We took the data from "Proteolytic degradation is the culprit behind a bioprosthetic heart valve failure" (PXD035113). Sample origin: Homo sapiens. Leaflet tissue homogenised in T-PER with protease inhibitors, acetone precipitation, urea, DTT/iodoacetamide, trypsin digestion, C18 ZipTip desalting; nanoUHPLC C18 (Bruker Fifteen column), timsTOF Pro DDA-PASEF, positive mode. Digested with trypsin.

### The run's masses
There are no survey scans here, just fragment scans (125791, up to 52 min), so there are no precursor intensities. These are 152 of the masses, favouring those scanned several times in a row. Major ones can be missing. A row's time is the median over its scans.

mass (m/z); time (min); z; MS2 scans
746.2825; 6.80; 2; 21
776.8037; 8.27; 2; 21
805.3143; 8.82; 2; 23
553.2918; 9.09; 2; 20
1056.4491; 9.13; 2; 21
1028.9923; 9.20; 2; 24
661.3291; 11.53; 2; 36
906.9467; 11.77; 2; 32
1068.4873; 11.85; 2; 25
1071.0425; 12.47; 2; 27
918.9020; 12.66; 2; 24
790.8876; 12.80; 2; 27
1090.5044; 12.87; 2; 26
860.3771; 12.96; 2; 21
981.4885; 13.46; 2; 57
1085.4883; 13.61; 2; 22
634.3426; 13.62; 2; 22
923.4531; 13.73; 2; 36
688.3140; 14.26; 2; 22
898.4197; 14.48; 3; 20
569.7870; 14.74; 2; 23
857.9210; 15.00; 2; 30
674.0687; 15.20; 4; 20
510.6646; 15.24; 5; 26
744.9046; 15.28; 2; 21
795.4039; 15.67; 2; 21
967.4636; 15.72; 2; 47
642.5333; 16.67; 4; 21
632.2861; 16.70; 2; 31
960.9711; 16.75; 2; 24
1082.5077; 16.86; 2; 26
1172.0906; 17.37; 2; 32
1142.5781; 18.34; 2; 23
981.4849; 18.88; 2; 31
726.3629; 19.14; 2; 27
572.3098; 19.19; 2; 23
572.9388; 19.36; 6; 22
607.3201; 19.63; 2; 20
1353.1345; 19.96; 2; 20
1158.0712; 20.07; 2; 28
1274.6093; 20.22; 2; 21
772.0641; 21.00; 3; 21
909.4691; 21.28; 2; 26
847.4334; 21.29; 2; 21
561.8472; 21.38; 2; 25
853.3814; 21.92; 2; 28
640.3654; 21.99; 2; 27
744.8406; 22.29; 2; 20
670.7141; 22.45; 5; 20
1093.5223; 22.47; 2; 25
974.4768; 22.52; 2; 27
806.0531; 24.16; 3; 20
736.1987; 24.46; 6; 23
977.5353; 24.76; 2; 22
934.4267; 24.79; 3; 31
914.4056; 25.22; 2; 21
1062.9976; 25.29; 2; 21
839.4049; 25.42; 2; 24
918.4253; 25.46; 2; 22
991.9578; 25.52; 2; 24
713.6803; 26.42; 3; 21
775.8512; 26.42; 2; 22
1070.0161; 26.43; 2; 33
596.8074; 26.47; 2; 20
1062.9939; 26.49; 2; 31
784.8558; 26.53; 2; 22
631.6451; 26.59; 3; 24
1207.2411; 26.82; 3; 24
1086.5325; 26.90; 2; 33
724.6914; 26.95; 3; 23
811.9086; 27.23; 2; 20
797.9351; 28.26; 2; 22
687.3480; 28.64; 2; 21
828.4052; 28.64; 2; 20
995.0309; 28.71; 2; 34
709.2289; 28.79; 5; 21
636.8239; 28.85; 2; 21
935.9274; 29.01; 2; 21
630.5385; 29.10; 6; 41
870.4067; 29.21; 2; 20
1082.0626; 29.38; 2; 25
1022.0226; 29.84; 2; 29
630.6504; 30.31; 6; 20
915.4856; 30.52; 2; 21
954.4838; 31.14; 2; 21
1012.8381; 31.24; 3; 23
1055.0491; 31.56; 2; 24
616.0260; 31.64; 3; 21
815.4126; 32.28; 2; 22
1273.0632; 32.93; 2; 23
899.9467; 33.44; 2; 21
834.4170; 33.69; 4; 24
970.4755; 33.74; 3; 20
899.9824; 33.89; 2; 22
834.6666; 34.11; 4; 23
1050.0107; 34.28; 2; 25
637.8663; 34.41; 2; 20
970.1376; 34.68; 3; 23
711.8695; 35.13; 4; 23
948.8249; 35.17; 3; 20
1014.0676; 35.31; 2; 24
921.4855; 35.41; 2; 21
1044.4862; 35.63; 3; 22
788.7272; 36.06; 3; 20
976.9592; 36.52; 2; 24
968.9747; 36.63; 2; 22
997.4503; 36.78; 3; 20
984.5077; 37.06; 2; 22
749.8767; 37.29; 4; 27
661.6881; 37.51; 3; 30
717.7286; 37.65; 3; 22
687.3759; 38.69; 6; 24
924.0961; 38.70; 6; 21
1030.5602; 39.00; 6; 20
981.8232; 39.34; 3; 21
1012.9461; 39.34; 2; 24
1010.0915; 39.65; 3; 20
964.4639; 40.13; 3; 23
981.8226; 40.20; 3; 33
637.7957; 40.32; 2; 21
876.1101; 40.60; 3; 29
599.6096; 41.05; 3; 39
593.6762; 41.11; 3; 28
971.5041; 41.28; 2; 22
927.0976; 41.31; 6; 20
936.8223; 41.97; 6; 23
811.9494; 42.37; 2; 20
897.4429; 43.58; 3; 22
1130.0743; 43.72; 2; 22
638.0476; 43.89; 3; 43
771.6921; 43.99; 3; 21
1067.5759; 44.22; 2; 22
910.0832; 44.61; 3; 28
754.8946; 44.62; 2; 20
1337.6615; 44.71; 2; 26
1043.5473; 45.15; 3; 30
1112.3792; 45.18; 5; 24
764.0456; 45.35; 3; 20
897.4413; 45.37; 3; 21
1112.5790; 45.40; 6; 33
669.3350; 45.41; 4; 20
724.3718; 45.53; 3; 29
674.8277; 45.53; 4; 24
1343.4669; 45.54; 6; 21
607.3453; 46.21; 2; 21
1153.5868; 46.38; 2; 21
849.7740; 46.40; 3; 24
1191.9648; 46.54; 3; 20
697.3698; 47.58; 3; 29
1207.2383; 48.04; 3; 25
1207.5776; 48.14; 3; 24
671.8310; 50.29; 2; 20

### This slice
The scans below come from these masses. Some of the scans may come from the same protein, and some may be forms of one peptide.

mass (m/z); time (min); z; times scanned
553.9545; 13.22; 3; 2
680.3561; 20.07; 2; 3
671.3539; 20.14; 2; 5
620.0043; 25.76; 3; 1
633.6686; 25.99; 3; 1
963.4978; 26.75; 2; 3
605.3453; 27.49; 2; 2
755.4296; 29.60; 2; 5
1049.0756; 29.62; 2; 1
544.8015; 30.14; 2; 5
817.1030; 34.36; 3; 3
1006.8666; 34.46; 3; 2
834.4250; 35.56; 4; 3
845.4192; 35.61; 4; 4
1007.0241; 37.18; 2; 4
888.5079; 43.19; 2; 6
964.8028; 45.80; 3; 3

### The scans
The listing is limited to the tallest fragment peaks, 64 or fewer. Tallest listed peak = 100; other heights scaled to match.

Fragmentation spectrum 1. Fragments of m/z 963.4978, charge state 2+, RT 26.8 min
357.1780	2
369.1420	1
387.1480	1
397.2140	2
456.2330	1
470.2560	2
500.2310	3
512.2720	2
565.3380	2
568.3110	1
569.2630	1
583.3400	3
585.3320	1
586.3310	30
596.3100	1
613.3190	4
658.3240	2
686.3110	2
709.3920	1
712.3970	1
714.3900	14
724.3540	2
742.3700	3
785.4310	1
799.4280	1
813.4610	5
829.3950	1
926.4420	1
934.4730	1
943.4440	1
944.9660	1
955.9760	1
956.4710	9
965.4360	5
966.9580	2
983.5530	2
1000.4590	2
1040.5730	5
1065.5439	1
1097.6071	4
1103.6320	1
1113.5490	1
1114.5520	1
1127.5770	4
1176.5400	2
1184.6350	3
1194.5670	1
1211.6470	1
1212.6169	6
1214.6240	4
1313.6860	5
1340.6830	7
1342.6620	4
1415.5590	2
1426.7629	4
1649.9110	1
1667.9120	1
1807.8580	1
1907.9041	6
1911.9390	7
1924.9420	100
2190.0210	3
Fragment matches:
m/z 586.33: y4
m/z 1214.62: y9
m/z 712.40: b6
m/z 1211.65: b10
m/z 1340.68: b11
Top candidate: VQLEELRDDLELYYK
Posterior probability: 60%

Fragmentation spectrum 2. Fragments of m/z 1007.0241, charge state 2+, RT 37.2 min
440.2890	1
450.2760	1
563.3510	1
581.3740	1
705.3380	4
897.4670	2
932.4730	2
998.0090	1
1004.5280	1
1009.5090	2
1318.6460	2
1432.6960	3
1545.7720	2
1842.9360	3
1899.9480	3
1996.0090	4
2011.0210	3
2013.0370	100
Fragment matches:
m/z 705.34: y6
m/z 932.47: y8
m/z 1318.65: y12
m/z 1432.70: y13
m/z 1545.77: y14
m/z 1842.94: y17
m/z 1899.95: y18
m/z 581.37: b6
m/z 897.47: b9
m/z 450.28: b5-18
m/z 563.35: b6-18
m/z 998.01: parent-18(2+)
m/z 2013.04: parent
Top candidate: IGPSILNSDLANLGAEC(+57.02)LR
Posterior probability: 90%

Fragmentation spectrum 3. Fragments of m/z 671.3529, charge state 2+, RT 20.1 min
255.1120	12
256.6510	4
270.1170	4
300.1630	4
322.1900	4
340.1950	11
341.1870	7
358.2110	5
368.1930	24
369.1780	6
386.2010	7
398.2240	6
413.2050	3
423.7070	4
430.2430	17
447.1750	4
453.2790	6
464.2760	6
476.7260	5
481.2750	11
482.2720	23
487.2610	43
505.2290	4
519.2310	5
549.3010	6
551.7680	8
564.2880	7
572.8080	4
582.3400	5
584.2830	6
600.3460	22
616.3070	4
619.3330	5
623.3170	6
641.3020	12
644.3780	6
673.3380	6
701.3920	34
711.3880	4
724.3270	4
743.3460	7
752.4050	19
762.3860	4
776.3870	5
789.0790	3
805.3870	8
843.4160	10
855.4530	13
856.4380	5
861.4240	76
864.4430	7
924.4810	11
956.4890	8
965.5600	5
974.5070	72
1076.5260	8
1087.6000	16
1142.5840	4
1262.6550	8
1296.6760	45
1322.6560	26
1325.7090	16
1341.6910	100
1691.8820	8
Fragment matches:
m/z 430.24: y4
m/z 487.26: y5
m/z 600.35: y6
m/z 701.39: y7
m/z 861.42: y8
m/z 974.51: y9
m/z 1087.60: y10
m/z 572.81: y11(2+)
m/z 255.11: b3
m/z 368.19: b4
m/z 481.28: b5
m/z 641.30: b6
m/z 855.45: b8
m/z 582.34: y6-18
m/z 843.42: y8-18
m/z 956.49: y9-18
m/z 564.29: y11-17(2+)
m/z 340.20: a4
m/z 453.28: a5
m/z 1341.69: parent
Top candidate: NT(-18.01)GIIC(+57.02)TIGPASR
Posterior probability: 85%

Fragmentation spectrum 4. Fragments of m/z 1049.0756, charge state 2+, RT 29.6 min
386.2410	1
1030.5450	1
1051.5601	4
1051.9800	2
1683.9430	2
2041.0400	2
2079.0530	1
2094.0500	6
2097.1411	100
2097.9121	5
Fragment matches:
m/z 1683.94: y16
m/z 2097.14: parent
Top candidate: VSVGAPDLSLEASEGSIKLPK
Posterior probability: 60%

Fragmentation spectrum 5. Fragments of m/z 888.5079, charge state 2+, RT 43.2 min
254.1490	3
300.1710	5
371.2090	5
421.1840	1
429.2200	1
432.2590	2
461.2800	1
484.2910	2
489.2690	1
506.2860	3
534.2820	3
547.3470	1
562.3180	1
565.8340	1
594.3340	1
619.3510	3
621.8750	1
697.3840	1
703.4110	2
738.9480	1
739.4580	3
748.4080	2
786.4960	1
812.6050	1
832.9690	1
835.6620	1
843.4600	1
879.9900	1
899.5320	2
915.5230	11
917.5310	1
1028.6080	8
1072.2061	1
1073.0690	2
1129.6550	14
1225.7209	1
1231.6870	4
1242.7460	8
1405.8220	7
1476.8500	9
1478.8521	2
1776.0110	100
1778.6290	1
Fragment matches:
m/z 432.26: y3
m/z 786.50: y6
m/z 915.52: y7
m/z 1028.61: y8
m/z 1129.66: y9
m/z 1242.75: y10
m/z 621.88: y10(2+)
m/z 1405.82: y11
m/z 703.41: y11(2+)
m/z 1476.85: y12
m/z 300.17: b2
m/z 371.21: b3
m/z 748.41: b6
m/z 1231.69: b10
m/z 506.29: y8-17(2+)
m/z 1225.72: y10-17
m/z 879.99: parent-17(2+)
m/z 1776.01: parent
Top candidate: LWAYLTIEQLLEKR
Posterior probability: 99%

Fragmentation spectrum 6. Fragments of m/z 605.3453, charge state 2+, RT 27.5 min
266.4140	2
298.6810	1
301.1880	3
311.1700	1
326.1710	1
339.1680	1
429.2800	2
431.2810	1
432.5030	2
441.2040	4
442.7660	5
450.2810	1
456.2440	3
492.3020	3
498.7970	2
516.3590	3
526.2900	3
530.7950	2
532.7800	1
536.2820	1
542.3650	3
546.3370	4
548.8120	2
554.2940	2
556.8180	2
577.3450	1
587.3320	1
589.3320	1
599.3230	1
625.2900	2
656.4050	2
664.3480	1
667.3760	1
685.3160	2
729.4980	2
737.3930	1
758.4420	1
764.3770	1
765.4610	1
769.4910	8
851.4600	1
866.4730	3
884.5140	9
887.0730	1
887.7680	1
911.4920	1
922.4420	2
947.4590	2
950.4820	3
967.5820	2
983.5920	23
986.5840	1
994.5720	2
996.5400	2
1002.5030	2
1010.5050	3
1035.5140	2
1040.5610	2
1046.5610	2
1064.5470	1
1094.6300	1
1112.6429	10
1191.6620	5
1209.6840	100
Fragment matches:
m/z 301.19: y3
m/z 429.28: y4
m/z 542.37: y5
m/z 656.41: y6
m/z 769.49: y7
m/z 884.51: y8
m/z 442.77: y8(2+)
m/z 983.59: y9
m/z 492.30: y9(2+)
m/z 1112.64: y10
m/z 556.82: y10(2+)
m/z 326.17: b3
m/z 441.20: b4
m/z 1094.63: y10-18
m/z 536.28: b5-18
m/z 764.38: b7-17
m/z 1046.56: b10-17
m/z 1209.68: parent
m/z 456.24: DLNL internal
Top candidate: PEVDLNLKGPK
Posterior probability: 99%

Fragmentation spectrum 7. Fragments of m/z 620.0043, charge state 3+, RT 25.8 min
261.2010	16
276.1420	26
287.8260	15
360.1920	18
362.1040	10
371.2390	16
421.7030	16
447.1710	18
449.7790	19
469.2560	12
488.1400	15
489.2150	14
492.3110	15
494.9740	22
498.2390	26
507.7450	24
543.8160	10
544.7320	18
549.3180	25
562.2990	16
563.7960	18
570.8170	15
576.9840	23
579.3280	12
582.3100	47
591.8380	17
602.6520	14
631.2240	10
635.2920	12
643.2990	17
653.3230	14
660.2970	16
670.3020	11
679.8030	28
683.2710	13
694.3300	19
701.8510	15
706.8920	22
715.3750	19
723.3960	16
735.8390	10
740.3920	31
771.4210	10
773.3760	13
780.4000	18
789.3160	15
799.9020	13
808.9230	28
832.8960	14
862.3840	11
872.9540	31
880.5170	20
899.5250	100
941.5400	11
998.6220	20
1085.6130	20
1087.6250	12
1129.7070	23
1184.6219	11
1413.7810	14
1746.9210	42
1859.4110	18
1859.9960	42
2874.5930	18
Fragment matches:
m/z 899.53: y8
m/z 1085.61: y10
m/z 780.40: y14(2+)
m/z 872.95: y16(2+)
m/z 660.30: b6
m/z 773.38: b7
m/z 1184.62: b11
m/z 799.90: b15(2+)
m/z 421.70: b8-18(2+)
Top candidate: IKGDMDISVPKLEGDLK
Posterior probability: 99%

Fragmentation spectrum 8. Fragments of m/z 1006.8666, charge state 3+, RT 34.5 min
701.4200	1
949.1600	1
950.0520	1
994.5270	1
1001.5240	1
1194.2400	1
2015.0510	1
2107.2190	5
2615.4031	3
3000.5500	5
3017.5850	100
Fragment matches:
m/z 2615.40: y24
m/z 3017.59: parent
Top candidate: TATESFASDPILYRPVAVALDTKGPEIR selected as M+1
Posterior probability: 20%
Other candidates: TATESFASDPILYR(+0.98)PVAVALDTKGPEIR - 10%
The 1 Da shift has two readings: isotope or deamidation.

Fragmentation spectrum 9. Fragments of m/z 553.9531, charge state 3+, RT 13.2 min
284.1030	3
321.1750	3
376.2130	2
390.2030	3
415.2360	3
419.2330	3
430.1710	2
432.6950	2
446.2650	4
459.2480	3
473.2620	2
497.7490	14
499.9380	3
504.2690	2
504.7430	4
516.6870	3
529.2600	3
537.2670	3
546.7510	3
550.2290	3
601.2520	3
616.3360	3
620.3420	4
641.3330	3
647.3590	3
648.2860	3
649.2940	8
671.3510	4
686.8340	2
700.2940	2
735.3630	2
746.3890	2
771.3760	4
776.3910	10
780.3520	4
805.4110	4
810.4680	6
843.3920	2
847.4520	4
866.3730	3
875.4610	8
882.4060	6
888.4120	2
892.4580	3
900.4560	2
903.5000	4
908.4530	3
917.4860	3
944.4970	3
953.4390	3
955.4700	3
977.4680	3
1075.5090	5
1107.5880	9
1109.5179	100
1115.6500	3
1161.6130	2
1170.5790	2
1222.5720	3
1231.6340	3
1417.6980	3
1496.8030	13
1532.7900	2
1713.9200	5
Fragment matches:
m/z 504.27: y4
m/z 641.33: y5
m/z 321.18: y5(2+)
m/z 917.49: y7
m/z 459.25: y7(2+)
m/z 1496.80: y12
m/z 430.17: b3
m/z 900.46: y7-17
m/z 671.35: y11-18(2+)
Top candidate: YHEISIIYHNDKK
Posterior probability: 90%

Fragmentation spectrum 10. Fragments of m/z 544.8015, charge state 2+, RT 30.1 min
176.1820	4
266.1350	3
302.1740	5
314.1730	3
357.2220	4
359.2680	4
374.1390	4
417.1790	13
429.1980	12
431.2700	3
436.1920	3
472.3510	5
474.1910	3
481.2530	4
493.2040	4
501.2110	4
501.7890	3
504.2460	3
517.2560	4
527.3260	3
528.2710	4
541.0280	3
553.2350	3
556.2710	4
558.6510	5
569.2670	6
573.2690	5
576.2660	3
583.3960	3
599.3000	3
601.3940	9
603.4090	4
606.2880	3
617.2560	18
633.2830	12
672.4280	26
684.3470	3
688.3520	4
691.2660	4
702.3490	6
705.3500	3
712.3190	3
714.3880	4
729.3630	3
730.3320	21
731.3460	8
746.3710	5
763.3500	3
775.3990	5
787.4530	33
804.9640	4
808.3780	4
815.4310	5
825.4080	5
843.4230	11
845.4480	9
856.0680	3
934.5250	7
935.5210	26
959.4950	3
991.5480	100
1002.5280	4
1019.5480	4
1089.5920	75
Fragment matches:
m/z 359.27: y3
m/z 472.35: y4
m/z 601.39: y5
m/z 672.43: y6
m/z 787.45: y7
m/z 934.53: y8
m/z 991.55: y9
m/z 417.18: b4
m/z 617.26: b6
m/z 730.33: b7
m/z 843.42: b8
m/z 712.32: b7-18
m/z 825.41: b8-18
m/z 702.35: a7
m/z 815.43: a8
m/z 314.17: AEL internal
m/z 429.20: DAEL internal
Top candidate: PGFDAELIVK
Posterior probability: 99%

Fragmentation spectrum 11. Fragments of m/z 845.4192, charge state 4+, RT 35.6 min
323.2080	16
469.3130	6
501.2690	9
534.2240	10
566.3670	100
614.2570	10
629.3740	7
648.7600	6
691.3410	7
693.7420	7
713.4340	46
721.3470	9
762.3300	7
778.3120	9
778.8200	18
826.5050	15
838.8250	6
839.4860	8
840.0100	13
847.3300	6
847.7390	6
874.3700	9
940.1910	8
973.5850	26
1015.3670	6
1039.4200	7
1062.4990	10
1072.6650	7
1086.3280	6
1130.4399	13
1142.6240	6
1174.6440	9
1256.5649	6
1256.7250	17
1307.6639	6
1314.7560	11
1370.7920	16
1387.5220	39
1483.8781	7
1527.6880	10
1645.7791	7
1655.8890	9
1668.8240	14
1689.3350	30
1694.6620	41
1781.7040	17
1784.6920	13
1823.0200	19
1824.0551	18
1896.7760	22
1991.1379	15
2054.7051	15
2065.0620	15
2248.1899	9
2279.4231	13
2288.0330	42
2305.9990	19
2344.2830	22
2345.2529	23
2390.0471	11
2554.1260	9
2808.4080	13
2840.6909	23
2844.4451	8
Fragment matches:
m/z 469.31: y4
m/z 566.37: y5
m/z 713.43: y6
m/z 826.51: y7
m/z 973.59: y8
m/z 1072.67: y9
m/z 1256.73: y11
m/z 1370.79: y13
m/z 1483.88: y14
m/z 1823.02: y17
m/z 778.82: b12(2+)
m/z 1174.64: y21-17(2+)
m/z 323.21: PPK internal
Top candidate: C(+57.02)PTC(+57.02)PTC(+57.02)HK(+58.01)C(+57.02)PVPELLGGPSVFIFPPKPK
Posterior probability: 35%

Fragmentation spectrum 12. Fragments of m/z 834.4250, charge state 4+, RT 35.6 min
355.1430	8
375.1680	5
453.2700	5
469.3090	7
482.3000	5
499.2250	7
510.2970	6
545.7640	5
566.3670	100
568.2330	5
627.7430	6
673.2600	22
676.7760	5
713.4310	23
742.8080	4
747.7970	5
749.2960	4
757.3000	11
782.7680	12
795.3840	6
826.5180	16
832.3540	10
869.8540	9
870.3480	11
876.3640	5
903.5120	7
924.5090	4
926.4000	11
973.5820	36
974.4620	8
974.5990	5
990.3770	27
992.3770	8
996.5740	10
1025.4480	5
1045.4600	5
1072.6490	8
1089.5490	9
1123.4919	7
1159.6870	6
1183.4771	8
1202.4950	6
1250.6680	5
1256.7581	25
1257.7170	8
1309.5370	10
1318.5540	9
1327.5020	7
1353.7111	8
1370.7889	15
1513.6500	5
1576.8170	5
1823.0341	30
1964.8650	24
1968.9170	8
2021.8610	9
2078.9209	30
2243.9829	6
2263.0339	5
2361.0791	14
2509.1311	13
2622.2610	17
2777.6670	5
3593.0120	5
Fragment matches:
m/z 469.31: y4
m/z 566.37: y5
m/z 713.43: y6
m/z 826.52: y7
m/z 973.58: y8
m/z 1072.65: y9
m/z 1159.69: y10
m/z 1256.76: y11
m/z 1370.79: y13
m/z 1823.03: y17
m/z 869.85: b14(2+)
m/z 926.40: b15(2+)
m/z 1964.87: b16
m/z 2078.92: b18
m/z 2263.03: b20
m/z 2509.13: b22
m/z 2622.26: b23
m/z 903.51: y17-17(2+)
m/z 747.80: b12-18(2+)
m/z 1123.49: b20-17(2+)
m/z 453.27: PELL internal
m/z 870.35: b14(2+)+i
Top candidate: C(+57.02)PTC(+57.02)PTC(+57.02)HK(+14.02)C(+57.02)PVPELLGGPSVFIFPPKPK
Posterior probability: 25%

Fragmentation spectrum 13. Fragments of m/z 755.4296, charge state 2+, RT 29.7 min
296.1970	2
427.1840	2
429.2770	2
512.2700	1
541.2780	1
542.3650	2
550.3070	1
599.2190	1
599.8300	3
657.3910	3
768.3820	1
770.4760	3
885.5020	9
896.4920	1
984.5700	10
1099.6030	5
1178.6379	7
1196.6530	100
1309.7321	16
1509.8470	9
Fragment matches:
m/z 429.28: y4
m/z 542.37: y5
m/z 657.39: y6
m/z 770.48: y7
m/z 885.50: y8
m/z 984.57: y9
m/z 1099.60: y10
m/z 550.31: y10(2+)
m/z 1196.65: y11
m/z 1309.73: y12
m/z 1178.64: y11-18
m/z 296.20: b3-18
m/z 1509.85: parent
m/z 427.18: PDVD internal
Top candidate: ISIPDVDLDLKGPK
Posterior probability: 99%

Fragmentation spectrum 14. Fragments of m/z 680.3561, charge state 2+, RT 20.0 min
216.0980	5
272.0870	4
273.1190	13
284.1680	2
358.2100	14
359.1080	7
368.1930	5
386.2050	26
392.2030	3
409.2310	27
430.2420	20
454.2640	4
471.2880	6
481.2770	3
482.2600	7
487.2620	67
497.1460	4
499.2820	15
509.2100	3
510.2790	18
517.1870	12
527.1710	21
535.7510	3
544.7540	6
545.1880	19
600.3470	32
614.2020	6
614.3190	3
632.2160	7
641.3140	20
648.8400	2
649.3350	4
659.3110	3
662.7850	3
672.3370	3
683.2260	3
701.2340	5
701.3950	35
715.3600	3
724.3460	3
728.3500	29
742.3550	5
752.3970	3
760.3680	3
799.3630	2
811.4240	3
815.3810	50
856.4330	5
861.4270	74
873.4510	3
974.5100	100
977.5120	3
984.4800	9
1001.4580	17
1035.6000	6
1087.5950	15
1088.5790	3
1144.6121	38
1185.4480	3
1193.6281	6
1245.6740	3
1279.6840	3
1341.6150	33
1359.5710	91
Against scan 3, the neutral mass is about 18.01 Da heavier. Shared peaks include scan 3's y4, y5, y6, y7, y8, y9 and y10. Shifted by that mass: that scan's b3 to 273.12, b4 to 386.21, b8 to 873.45.
Fragment matches:
m/z 430.24: y4
m/z 487.26: y5
m/z 600.35: y6
m/z 701.40: y7
m/z 861.43: y8
m/z 974.51: y9
m/z 1087.60: y10
m/z 1144.61: y11
m/z 1245.67: y12
m/z 216.10: b2
m/z 273.12: b3
m/z 386.21: b4
m/z 760.37: b7
m/z 873.45: b8
m/z 368.19: b4-18
m/z 481.28: b5-18
m/z 482.26: b5-17
m/z 641.31: b6-18
m/z 742.36: b7-18
m/z 856.43: b8-17
m/z 358.21: a4
Top candidate: NTGIIC(+57.02)TIGPASR
Posterior probability: 99%

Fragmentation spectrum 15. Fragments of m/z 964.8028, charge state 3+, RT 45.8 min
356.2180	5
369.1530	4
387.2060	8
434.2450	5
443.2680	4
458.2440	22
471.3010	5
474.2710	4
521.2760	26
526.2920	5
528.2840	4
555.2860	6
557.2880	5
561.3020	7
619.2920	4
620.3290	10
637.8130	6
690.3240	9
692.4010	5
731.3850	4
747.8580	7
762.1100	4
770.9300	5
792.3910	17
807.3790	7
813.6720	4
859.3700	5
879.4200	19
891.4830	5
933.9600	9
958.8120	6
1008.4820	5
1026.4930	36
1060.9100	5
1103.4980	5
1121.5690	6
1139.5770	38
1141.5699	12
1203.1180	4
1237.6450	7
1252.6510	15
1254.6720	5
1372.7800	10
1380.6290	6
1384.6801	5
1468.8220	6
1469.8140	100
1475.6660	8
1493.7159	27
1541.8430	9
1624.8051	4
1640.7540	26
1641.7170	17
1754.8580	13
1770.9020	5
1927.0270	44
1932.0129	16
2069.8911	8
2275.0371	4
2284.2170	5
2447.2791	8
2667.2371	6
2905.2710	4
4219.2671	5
Fragment matches:
m/z 434.25: y3
m/z 521.28: y4
m/z 620.33: y5
m/z 792.39: y7
m/z 879.42: y8
m/z 1026.49: y9
m/z 1139.58: y10
m/z 1252.65: y11
m/z 356.22: b3
m/z 859.37: b7
m/z 1008.48: y9-18
m/z 1121.57: y10-18
Top candidate: ILEDMQEEDYLNFILFSGDVSTWK
Posterior probability: 90%

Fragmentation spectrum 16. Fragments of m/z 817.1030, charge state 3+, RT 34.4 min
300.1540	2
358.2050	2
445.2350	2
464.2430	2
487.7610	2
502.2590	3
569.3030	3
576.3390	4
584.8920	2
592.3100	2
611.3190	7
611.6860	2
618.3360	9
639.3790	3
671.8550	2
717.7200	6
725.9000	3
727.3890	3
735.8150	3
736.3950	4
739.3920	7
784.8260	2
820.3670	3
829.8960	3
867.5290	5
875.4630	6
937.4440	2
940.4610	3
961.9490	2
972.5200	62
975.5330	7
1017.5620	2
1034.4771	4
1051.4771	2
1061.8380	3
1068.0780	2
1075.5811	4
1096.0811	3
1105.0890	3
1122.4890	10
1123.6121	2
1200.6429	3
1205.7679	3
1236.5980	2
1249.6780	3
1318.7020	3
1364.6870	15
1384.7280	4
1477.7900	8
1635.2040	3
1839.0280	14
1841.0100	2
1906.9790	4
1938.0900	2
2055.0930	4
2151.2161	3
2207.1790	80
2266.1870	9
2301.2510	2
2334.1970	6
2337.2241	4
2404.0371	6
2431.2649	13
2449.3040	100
Fragment matches:
m/z 875.46: y8
m/z 972.52: y9
m/z 1200.64: y11
m/z 727.39: y14(2+)
m/z 1839.03: y18
m/z 1938.09: y19
m/z 1075.58: y21(2+)
m/z 2207.18: y22
m/z 736.40: y22(3+)
m/z 300.15: b3
m/z 1249.68: b13
m/z 1364.69: b14
m/z 1477.79: b15
m/z 739.39: b15(2+)
m/z 592.31: y11-17(2+)
m/z 2449.30: parent
Top candidate: LEGPDVSLKGPGVDLPSVNLSMPK
Posterior probability: 90%

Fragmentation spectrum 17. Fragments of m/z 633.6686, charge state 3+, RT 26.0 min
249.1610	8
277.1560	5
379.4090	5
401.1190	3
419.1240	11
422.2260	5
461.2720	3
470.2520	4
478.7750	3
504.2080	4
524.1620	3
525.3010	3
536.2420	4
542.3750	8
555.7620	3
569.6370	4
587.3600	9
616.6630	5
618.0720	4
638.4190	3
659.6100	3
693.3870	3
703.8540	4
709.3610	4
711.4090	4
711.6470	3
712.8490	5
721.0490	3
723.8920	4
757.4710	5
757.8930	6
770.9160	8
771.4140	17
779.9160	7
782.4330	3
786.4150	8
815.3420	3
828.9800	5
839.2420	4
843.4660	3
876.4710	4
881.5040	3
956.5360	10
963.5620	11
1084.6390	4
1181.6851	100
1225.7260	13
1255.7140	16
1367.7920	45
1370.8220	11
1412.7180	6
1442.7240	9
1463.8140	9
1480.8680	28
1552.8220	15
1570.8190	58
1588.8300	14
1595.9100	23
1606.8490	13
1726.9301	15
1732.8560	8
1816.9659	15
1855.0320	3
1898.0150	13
Fragment matches:
m/z 542.38: y5
m/z 843.47: y8
m/z 422.23: y8(2+)
m/z 956.54: y9
m/z 478.78: y9(2+)
m/z 1084.64: y10
m/z 1181.69: y11
m/z 1367.79: y13
m/z 1480.87: y14
m/z 1595.91: y15
m/z 1726.93: y16
m/z 419.12: b4
m/z 470.25: y9-17(2+)
m/z 401.12: b4-18
m/z 525.30: PKLEG internal
Top candidate: GDMDISVPKLEGDLKGPK
Posterior probability: 99%

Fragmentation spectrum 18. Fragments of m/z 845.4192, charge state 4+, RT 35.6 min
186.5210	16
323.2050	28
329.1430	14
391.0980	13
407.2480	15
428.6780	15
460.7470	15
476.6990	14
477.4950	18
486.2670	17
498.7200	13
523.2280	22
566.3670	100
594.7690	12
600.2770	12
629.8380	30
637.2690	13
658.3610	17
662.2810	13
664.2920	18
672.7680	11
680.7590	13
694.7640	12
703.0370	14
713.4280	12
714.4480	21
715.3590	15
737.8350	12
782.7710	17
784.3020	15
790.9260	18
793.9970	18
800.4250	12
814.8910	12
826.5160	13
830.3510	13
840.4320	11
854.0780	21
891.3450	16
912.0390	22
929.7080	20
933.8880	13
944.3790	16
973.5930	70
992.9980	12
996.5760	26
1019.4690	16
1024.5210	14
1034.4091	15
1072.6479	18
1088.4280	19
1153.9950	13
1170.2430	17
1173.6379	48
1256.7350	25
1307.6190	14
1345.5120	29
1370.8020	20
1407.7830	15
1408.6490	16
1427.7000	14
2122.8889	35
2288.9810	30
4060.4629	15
Fragment matches:
m/z 566.37: y5
m/z 713.43: y6
m/z 826.52: y7
m/z 973.59: y8
m/z 1072.65: y9
m/z 1256.74: y11
m/z 1370.80: y13
m/z 912.04: y17(2+)
m/z 680.76: b10(2+)
m/z 2122.89: b18
m/z 1154.00: b20(2+)
m/z 2288.98: b20-18
m/z 323.21: PPK internal
Top candidate: C(+57.02)PTC(+57.02)PTC(+57.02)HK(+58.01)C(+57.02)PVPELLGGPSVFIFPPKPK
Posterior probability: 35%

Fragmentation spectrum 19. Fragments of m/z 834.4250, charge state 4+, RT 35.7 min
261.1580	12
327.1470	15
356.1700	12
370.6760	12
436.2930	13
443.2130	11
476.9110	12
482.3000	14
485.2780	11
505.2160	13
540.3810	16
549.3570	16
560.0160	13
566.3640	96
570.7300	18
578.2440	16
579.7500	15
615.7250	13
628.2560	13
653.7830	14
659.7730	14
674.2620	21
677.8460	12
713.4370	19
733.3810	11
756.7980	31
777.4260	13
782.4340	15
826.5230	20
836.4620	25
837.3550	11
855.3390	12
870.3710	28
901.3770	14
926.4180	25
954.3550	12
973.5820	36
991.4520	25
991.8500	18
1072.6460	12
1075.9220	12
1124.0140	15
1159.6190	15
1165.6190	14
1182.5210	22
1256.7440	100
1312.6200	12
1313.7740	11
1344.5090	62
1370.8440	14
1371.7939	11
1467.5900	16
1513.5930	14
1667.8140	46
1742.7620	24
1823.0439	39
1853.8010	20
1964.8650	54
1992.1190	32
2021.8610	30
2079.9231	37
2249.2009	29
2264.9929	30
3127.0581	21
Fragment matches:
m/z 566.36: y5
m/z 713.44: y6
m/z 826.52: y7
m/z 973.58: y8
m/z 1072.65: y9
m/z 1256.74: y11
m/z 1313.77: y12
m/z 1823.04: y17
m/z 926.42: b15(2+)
m/z 1964.87: b16
Top candidate: C(+57.02)PTC(+57.02)PTC(+57.02)HK(+14.02)C(+57.02)PVPELLGGPSVFIFPPKPK
Posterior probability: 30%

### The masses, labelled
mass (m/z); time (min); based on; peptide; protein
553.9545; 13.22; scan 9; YHEISIIYHNDKK; LAMA4
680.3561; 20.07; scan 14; NTGIIC(+57.02)TIGPASR; PKM
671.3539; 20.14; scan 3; NT(-18.01)GIIC(+57.02)TIGPASR; PKM
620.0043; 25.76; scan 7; IKGDMDISVPKLEGDLK; AHNAK
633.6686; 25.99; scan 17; GDMDISVPKLEGDLKGPK; AHNAK
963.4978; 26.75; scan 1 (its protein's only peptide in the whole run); VQLEELRDDLELYYK (uncertain); COG2, if the peptide is right (rests on one peptide)
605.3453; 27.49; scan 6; PEVDLNLKGPK; AHNAK
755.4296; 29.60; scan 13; ISIPDVDLDLKGPK; AHNAK
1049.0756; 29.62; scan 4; VSVGAPDLSLEASEGSIKLPK (uncertain); AHNAK, if the peptide is right
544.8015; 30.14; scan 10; PGFDAELIVK; FKBP9 (or a close relative)
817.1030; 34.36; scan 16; LEGPDVSLKGPGVDLPSVNLSMPK; AHNAK
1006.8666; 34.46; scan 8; TATESFASDPILYRPVAVALDTKGPEIR selected as M+1 (only a guess); PKM, if the peptide is right
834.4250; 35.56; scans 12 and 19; C(+57.02)PTC(+57.02)PTC(+57.02)HK(+14.02)C(+57.02)PVPELLGGPSVFIFPPKPK (only a guess); -
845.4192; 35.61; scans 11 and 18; C(+57.02)PTC(+57.02)PTC(+57.02)HK(+58.01)C(+57.02)PVPELLGGPSVFIFPPKPK (only a guess); -
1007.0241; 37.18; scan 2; IGPSILNSDLANLGAEC(+57.02)LR; RPE
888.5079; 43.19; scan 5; LWAYLTIEQLLEKR; ITIH3
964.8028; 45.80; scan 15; ILEDMQEEDYLNFILFSGDVSTWK; ITIH3

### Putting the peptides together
- Scans 5 and 15: 2 peptides of Inter-alpha-trypsin inhibitor heavy chain H3 (ITIH3, Q06033). These scans cover residues 310-333 and 557-570 of its 890 residues.
- Scans 6, 7, 13, 16 and 17: 5 peptides of Neuroblast differentiation-associated protein AHNAK (AHNAK, Q09666). These scans cover residues 4132-4142, 4533-4552, 4849-4862 and 5273-5296 of its 5890 residues. Scan 4 may belong here too.